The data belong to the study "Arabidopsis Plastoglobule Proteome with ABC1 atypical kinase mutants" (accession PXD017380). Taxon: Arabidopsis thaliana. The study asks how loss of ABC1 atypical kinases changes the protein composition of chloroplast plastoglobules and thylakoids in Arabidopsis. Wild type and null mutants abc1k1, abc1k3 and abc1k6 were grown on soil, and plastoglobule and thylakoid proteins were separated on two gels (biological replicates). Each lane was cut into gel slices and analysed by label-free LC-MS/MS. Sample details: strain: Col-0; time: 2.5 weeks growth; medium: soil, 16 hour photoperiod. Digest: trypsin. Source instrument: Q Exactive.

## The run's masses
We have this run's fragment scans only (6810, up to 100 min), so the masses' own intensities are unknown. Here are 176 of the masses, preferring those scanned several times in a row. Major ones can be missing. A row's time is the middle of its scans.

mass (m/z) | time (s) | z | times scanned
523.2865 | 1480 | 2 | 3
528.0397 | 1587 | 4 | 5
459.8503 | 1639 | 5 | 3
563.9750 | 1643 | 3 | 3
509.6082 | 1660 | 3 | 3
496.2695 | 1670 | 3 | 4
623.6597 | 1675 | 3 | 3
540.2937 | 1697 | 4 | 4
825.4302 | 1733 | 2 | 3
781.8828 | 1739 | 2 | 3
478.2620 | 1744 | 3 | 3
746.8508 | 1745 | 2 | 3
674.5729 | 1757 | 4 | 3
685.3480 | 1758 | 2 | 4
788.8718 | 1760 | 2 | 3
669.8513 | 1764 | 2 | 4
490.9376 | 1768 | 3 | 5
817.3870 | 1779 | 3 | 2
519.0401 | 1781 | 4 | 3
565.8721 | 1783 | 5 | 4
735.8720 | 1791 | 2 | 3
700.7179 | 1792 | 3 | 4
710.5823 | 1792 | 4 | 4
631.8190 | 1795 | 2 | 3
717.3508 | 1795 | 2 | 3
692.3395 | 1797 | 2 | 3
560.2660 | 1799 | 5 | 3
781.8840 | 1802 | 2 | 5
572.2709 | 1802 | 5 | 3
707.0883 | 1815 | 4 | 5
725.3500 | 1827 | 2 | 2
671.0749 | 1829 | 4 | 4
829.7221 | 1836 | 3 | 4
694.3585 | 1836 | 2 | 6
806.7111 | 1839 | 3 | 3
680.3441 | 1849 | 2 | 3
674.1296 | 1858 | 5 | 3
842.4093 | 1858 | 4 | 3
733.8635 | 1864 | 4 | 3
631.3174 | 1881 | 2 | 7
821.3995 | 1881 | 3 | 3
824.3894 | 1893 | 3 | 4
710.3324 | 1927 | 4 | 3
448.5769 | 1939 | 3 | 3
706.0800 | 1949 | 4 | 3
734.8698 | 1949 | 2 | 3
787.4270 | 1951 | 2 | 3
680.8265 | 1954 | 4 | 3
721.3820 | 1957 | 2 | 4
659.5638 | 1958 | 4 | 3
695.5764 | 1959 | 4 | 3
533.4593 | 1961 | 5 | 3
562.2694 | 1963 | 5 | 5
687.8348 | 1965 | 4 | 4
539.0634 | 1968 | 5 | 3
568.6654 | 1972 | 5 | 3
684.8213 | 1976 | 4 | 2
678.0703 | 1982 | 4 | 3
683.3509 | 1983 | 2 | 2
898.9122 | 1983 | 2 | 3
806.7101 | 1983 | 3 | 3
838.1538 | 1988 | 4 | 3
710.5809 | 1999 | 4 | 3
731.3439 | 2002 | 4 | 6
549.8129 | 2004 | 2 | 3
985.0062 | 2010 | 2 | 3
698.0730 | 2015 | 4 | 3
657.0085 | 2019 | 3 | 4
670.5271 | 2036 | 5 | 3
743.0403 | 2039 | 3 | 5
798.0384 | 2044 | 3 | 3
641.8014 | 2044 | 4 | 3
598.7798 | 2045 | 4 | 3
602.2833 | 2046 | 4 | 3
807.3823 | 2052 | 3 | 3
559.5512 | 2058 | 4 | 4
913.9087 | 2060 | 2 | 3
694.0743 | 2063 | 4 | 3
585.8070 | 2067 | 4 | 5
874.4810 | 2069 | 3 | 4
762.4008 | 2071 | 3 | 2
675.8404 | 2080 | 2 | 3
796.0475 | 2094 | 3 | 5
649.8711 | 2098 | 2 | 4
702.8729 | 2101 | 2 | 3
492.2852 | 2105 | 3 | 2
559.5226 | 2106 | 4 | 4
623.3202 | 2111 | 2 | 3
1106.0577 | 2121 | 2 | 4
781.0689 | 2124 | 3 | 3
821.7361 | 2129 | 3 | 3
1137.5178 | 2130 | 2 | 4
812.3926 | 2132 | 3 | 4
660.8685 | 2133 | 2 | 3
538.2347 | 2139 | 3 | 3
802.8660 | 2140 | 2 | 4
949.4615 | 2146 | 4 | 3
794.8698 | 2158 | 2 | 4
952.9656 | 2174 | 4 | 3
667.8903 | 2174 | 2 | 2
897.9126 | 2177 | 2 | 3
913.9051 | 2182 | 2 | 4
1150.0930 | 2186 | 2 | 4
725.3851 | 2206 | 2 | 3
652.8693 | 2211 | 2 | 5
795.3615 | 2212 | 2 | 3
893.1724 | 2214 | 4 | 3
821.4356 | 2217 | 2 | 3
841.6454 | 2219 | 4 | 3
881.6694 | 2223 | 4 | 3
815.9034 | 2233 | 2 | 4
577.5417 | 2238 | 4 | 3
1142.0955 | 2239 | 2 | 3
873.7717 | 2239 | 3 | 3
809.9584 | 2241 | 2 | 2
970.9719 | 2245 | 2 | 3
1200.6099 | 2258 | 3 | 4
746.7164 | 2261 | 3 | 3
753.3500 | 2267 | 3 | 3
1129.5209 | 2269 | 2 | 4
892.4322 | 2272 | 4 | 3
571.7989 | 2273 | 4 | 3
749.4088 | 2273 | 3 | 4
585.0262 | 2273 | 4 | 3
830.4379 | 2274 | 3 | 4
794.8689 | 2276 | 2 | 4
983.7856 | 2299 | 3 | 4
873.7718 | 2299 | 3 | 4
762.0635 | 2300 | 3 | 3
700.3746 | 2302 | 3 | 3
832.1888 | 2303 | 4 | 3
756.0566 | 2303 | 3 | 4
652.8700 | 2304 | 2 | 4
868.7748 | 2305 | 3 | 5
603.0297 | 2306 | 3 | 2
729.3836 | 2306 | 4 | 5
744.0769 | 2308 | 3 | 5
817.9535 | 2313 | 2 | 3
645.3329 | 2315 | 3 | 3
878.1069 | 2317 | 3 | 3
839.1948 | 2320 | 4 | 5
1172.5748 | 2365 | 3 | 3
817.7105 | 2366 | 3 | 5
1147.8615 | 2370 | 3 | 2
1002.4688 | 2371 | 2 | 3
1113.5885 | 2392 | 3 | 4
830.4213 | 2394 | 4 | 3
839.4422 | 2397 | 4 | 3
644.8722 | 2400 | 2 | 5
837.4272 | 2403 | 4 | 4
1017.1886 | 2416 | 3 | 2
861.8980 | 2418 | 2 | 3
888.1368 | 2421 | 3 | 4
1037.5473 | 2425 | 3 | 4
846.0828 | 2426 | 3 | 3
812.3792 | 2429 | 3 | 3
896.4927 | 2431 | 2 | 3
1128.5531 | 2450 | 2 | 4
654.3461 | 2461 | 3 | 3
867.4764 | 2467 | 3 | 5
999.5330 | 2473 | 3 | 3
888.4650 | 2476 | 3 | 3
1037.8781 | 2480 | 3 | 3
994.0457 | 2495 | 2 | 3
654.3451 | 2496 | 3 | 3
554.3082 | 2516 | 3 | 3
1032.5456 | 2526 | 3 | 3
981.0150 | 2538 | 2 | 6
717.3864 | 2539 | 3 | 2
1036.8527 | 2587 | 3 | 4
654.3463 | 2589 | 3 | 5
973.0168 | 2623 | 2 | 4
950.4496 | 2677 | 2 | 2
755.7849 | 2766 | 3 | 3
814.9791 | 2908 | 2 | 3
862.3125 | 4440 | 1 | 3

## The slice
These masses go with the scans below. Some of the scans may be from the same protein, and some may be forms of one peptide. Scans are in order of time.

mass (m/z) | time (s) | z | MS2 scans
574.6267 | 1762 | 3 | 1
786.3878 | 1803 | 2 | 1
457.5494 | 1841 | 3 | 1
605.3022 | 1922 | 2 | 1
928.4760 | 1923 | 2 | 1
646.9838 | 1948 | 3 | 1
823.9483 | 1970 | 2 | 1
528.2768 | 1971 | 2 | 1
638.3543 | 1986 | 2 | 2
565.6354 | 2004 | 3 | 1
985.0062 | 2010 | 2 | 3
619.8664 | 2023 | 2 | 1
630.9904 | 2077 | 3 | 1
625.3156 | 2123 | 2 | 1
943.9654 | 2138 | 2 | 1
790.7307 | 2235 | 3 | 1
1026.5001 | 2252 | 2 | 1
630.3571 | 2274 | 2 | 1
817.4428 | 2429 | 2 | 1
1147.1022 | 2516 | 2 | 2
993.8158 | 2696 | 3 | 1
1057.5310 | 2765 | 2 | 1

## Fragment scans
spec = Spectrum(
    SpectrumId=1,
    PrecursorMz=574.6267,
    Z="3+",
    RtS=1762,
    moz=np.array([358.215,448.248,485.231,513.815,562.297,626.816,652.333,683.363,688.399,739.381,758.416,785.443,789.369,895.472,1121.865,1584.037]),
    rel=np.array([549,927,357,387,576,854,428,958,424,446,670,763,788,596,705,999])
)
Call: NNQLEVEHC(pam)LINPK
Certainty: doubtful
Peaks accounted for: y3 at 358.215, y6 at 758.416, y7 at 895.472, y7 2+ at 448.248, y9 2+ at 562.297, y10 2+ at 626.816, y11 2+ at 683.363, int. NQLE at 485.231

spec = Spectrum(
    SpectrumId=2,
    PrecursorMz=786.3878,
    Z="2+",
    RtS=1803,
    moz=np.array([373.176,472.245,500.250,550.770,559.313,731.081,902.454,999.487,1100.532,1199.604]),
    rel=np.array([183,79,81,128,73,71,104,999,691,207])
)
Call: SDLGVTPNNDGDVIR
Certainty: fairly confident
Peaks accounted for: y5 at 559.313, y9 at 999.487, y9 2+ at 500.250, y10 at 1100.532, y10 2+ at 550.770, y11 at 1199.604, b4 at 373.176, b5 at 472.245

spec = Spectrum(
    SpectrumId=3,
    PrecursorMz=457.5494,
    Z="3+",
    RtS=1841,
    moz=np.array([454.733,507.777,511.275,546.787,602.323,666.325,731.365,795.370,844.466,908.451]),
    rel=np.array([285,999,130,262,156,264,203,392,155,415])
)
Call: EDFALEDGATFR
Certainty: tentative
Peaks accounted for: y6 at 666.325, y7 at 795.370, y8 at 908.451, y8 2+ at 454.733

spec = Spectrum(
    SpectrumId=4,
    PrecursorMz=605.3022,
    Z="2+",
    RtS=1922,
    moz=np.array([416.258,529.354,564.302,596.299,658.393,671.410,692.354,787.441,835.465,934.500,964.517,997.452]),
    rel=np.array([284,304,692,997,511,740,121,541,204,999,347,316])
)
Call: QM(ox)FEEILQR
Certainty: confident
Peaks accounted for: y3 at 416.258, y4 at 529.354, y5 at 658.393, y6 at 787.441, y7 at 934.500, precursor-H2O 2+ at 596.299

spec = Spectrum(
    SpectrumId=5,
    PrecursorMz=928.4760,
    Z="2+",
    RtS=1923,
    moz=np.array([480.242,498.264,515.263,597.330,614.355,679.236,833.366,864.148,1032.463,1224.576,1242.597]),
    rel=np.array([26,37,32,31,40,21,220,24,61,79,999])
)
Call: STVLNVPIAQPENGSSDK
Certainty: tentative
Peaks accounted for: y8 at 833.366, y10 at 1032.463, y12 at 1242.597, b6 at 614.355, y12-H2O at 1224.576, b5-NH3 at 498.264, b6-NH3 at 597.330

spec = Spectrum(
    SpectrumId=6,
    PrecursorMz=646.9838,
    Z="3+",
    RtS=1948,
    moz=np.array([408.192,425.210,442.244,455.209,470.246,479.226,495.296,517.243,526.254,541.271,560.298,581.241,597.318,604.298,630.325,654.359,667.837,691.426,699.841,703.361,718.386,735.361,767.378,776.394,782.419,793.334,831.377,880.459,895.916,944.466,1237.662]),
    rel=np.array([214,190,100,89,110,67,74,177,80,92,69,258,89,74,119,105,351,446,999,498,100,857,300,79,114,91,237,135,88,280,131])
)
Call: AGNNIAPEEVLHIGDSM(ox)R
Certainty: fairly confident
Peaks accounted for: y5 at 581.241, y7 at 831.377, y8 at 944.466, y12 2+ at 699.841, y13 2+ at 735.361, y16 3+ at 604.298, b6 at 541.271, b8 at 767.378, y5-CH4SO at 517.243, y6-CH4SO at 630.325, y12-CH4SO 2+ at 667.837, y13-CH4SO 2+ at 703.361

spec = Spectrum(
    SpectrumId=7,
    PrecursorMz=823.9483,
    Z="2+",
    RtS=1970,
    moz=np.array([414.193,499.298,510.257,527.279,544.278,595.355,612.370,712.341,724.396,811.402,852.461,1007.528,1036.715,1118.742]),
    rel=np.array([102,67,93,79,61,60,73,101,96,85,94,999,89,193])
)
Call: ILENGIPVVSNQVQH
Certainty: fairly confident
Peaks accounted for: y6 at 712.341, y7 at 811.402, y9 at 1007.528, b5 at 527.279, b5-NH3 at 510.257

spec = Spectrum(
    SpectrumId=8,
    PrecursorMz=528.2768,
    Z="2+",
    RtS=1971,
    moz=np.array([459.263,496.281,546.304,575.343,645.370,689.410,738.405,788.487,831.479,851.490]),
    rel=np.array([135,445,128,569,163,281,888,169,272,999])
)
Call: GM(ox)IYSLLDK
Certainty: fairly confident
Peaks accounted for: y5 at 575.343, y6 at 738.405, y7 at 851.490

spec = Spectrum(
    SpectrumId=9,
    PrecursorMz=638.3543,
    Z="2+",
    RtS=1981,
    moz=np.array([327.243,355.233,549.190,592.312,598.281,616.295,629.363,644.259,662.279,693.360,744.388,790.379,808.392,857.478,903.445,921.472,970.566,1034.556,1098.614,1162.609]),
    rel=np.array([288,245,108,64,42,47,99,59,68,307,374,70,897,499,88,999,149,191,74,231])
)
Call: LGALLDTM(ox)NALK
Certainty: confident
Peaks accounted for: y5 at 592.312, y6 at 693.360, y7 at 808.392, y8 at 921.472, y9 at 1034.556, y11 at 1162.609, b4 at 355.233, y6-CH4SO at 629.363, y7-CH4SO at 744.388, y7-H2O at 790.379, y8-CH4SO at 857.478, y11-CH4SO at 1098.614

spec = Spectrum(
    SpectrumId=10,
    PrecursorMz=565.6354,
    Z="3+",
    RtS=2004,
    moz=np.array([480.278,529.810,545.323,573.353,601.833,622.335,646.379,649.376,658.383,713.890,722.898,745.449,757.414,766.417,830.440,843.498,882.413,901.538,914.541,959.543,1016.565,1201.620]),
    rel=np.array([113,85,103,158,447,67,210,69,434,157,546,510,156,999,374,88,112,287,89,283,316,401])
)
Call: YSELGSVKEELELAK
Certainty: confident
Peaks accounted for: y5 at 573.353, y8 at 959.543, y8 2+ at 480.278, y9 2+ at 529.810, y11 2+ at 601.833, y12 2+ at 658.383, y13 2+ at 722.898, y14 2+ at 766.417, y12-H2O 2+ at 649.376, y13-H2O 2+ at 713.890, y14-H2O 2+ at 757.414

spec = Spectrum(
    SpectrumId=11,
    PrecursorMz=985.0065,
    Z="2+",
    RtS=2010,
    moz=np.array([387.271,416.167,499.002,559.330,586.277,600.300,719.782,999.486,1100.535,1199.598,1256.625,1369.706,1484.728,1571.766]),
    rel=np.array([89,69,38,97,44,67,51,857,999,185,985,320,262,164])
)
Relative to scan 2, the neutral mass is about 397.24 Da heavier. The peaks in common include scan 2's y9, y10 and y11.
Call: AIVNSDLGVTPNNDGDVIR
Certainty: confident
Peaks accounted for: y3 at 387.271, y9 at 999.486, y10 at 1100.535, y11 at 1199.598, y12 at 1256.625, y13 at 1369.706, y14 at 1484.728, y15 at 1571.766, b6 at 600.300

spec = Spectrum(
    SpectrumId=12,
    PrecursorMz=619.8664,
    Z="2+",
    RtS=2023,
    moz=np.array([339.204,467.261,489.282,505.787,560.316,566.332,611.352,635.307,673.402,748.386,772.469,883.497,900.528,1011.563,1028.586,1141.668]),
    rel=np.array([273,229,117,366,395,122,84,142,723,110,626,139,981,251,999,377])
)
Call: PLQQVLANSLR
Certainty: confident
Peaks accounted for: y4 at 489.282, y5 at 560.316, y6 at 673.402, y7 at 772.469, y8 at 900.528, y9 at 1028.586, y10 at 1141.668, b3 at 339.204, b4 at 467.261, b5 at 566.332, y8-NH3 at 883.497, y9-NH3 at 1011.563, y9-H2O 2+ at 505.787, precursor-NH3 2+ at 611.352

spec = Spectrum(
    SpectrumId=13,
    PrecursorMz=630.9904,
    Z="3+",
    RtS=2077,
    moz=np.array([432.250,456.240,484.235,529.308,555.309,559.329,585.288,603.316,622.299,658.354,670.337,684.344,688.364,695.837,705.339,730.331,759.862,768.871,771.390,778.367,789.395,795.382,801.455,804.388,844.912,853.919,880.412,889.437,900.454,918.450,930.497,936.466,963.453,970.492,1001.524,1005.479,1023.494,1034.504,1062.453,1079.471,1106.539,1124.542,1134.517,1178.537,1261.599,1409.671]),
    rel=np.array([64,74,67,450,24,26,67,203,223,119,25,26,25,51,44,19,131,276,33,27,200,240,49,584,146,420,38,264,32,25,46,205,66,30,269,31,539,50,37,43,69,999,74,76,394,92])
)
Call: LAVAGAFHTSFMEPAVSR
Certainty: confident
Peaks accounted for: y4 at 432.250, y5 at 529.308, y6 at 658.354, y7 at 789.395, y8 at 936.466, y9 at 1023.494, y10 at 1124.542, y11 at 1261.599, y14 2+ at 768.871, y15 2+ at 804.388, y16 2+ at 853.919, y17 2+ at 889.437, y7-H2O at 771.390, y8-H2O at 918.450, y9-H2O at 1005.479, y10-H2O at 1106.539, y11-H2O 2+ at 622.299, y12-H2O 2+ at 695.837, y14-H2O 2+ at 759.862, y15-H2O 2+ at 795.382, y16-H2O 2+ at 844.912

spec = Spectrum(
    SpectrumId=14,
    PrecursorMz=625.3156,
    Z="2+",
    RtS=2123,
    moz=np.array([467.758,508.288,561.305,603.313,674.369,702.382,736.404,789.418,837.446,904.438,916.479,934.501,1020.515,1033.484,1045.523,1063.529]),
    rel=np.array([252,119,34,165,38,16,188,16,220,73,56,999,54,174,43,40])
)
Call: WEPTVEGYLR
Certainty: confident
Peaks accounted for: y4 at 508.288, y6 at 736.404, y7 at 837.446, y8 at 934.501, y8 2+ at 467.758, y9 at 1063.529, y8-H2O at 916.479, y9-H2O at 1045.523

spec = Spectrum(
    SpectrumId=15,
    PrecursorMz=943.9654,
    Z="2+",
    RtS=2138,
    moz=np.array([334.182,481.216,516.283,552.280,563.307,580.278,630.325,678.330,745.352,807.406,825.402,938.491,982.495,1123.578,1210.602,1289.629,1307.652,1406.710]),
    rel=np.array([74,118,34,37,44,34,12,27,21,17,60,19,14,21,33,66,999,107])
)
Call: YVAM(ox)VPSGQIFDSSLEK
Certainty: confident
Peaks accounted for: y5 at 563.307, y6 at 678.330, y7 at 825.402, y8 at 938.491, y10 at 1123.578, y11 at 1210.602, y12 at 1307.652, y13 at 1406.710, b3 at 334.182, b4 at 481.216, b5 at 580.278, y7-H2O at 807.406, y12-H2O at 1289.629, b5-CH4SO at 516.283, int. PSGQIF at 630.325

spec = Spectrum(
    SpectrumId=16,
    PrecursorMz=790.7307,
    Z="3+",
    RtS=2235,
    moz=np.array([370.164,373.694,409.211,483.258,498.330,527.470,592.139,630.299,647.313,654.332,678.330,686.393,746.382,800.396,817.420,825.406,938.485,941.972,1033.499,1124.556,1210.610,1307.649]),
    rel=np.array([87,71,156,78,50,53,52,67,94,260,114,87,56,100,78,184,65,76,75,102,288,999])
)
Compared with scan 15, the neutral mass is about 483.25 Da heavier. The peaks in common include scan 15's y6, y7, y8, y11 and y12. Shifted by that mass: that scan's b3 to 817.420 (b8 here).
Call: QVAANYVAM(ox)VPSGQIFDSSLEK
Certainty: fairly confident
Peaks accounted for: y6 at 678.330, y7 at 825.406, y8 at 938.485, y11 at 1210.610, y12 at 1307.649, y12 2+ at 654.332, b6 at 647.313, b7 at 746.382, b8 at 817.420, b6-NH3 at 630.299, b8-NH3 at 800.396, int. PSGQI at 483.258

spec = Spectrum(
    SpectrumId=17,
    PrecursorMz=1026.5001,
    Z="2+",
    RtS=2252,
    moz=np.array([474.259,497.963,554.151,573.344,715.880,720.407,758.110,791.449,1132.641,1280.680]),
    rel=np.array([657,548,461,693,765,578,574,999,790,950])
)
Call: DGFIAEGPNM(ox)NVAFVVNGGK
Certainty: tentative
Peaks accounted for: y5 at 474.259, y6 at 573.344, y7 at 720.407, y8 at 791.449

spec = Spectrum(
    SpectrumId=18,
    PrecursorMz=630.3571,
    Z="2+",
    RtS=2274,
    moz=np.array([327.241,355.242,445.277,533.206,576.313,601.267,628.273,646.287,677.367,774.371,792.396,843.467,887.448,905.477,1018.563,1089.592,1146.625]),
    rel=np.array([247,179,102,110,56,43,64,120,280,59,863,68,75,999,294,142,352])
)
Against scan 9, the neutral mass is about 15.99 Da lighter. Shifted by that mass: scan 9's y5 to 576.313, y6 to 677.367, y7 to 792.396, y8 to 905.477, y9 to 1018.563.
Call: LGALLDTMNALK
Certainty: confident
Peaks accounted for: y4 at 445.277, y5 at 576.313, y6 at 677.367, y7 at 792.396, y8 at 905.477, y9 at 1018.563, y10 at 1089.592, y11 at 1146.625, y7-H2O at 774.371

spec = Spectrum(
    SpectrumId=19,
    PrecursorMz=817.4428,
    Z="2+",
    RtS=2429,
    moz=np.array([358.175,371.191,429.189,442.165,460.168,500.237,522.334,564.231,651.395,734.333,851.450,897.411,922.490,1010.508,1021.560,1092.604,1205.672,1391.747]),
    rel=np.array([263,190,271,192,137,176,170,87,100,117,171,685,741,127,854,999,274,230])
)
Call: LEDALAVAEAEYLVK
Certainty: confident
Peaks accounted for: y4 at 522.334, y7 at 851.450, y8 at 922.490, y9 at 1021.560, y10 at 1092.604, y11 at 1205.672, y13 at 1391.747, int. DALA at 371.191

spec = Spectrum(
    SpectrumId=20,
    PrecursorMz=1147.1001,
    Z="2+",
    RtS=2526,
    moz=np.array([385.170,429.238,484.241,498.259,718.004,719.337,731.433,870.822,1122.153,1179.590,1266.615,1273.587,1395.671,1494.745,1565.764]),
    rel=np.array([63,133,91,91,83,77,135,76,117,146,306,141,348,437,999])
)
Call: IISDISVAVESGEFDTEGLLAK
Certainty: fairly confident
Peaks accounted for: y7 at 731.433, y11 at 1179.590, y12 at 1266.615, y13 at 1395.671, y14 at 1494.745, y15 at 1565.764, b4 at 429.238

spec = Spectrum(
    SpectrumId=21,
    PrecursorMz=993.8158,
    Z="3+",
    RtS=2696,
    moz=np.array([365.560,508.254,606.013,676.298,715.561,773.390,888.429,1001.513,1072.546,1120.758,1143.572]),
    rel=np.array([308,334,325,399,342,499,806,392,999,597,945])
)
Call: GFGFVQMSNENEVNVAIAALDGQNLEGR
Certainty: tentative
Peaks accounted for: y7 at 773.390, y8 at 888.429, y9 at 1001.513, y10 at 1072.546, y11 at 1143.572, b5 at 508.254

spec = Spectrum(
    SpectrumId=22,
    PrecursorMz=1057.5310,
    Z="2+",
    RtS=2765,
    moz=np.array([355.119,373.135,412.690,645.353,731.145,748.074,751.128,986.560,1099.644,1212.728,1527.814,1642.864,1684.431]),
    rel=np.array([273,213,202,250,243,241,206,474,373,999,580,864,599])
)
Call: EDQVDDAELLELVELEVR
Certainty: fairly confident
Peaks accounted for: y5 at 645.353, y8 at 986.560, y9 at 1099.644, y10 at 1212.728, y14 at 1642.864, b3 at 373.135

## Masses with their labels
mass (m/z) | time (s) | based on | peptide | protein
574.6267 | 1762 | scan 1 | NNQLEVEHC(pam)LINPK (only a guess) | F20D10.340, if the peptide is right
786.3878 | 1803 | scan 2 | SDLGVTPNNDGDVIR | RRF
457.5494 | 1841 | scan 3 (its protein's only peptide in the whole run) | EDFALEDGATFR (only a guess) | VPS54, if the peptide is right (rests on one peptide)
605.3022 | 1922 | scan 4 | QM(ox)FEEILQR | SG1
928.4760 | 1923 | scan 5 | STVLNVPIAQPENGSSDK (uncertain) | CLPT1, if the peptide is right
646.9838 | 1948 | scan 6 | AGNNIAPEEVLHIGDSM(ox)R | hypothetical protein (A0A178UJ81)
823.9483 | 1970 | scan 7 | ILENGIPVVSNQVQH | hypothetical protein (A0A7G2EEC1)
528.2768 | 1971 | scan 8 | GM(ox)IYSLLDK | SG1
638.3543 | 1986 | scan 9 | LGALLDTM(ox)NALK | ACR11
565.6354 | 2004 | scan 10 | YSELGSVKEELELAK | RP1
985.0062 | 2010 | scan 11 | AIVNSDLGVTPNNDGDVIR | RRF
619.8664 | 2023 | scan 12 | PLQQVLANSLR | ACR11
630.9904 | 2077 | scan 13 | LAVAGAFHTSFMEPAVSR | hypothetical protein (A0A5S9X2M9)
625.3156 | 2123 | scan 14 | WEPTVEGYLR | HO1
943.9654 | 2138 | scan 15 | YVAM(ox)VPSGQIFDSSLEK | FKBP16-3
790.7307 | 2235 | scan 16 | QVAANYVAM(ox)VPSGQIFDSSLEK | FKBP16-3
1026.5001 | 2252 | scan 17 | DGFIAEGPNM(ox)NVAFVVNGGK (uncertain) | DAAT, if the peptide is right
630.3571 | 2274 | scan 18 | LGALLDTMNALK | ACR11
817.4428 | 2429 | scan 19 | LEDALAVAEAEYLVK | SG1
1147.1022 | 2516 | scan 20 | IISDISVAVESGEFDTEGLLAK | ACR11
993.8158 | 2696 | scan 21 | GFGFVQMSNENEVNVAIAALDGQNLEGR (uncertain) | CP31B, if the peptide is right
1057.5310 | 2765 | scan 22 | EDQVDDAELLELVELEVR | TUFA

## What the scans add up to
- Scans 2 and 11: 2 peptides of Ribosome-recycling factor, chloroplastic (RRF, Q9M1X0). These scans cover residues 171-189 of its 275 residues.
- Scans 4, 8 and 19: 3 peptides of protein SLOW GREEN 1, chloroplastic (SG1, Q9LS48). These scans cover residues 173-181, 209-223 and 267-275 of its 316 residues.
- Scans 9, 12, 18 and 20: 3 peptides of ACT domain-containing protein ACR11 (ACR11, Q9FZ47). These scans cover residues 107-118, 231-252 and 267-277 of its 290 residues.
- Scans 15 and 16: 2 peptides of Peptidyl-prolyl cis-trans isomerase FKBP16-3, chloroplastic (FKBP16-3, O22870). These scans cover residues 126-147 of its 223 residues.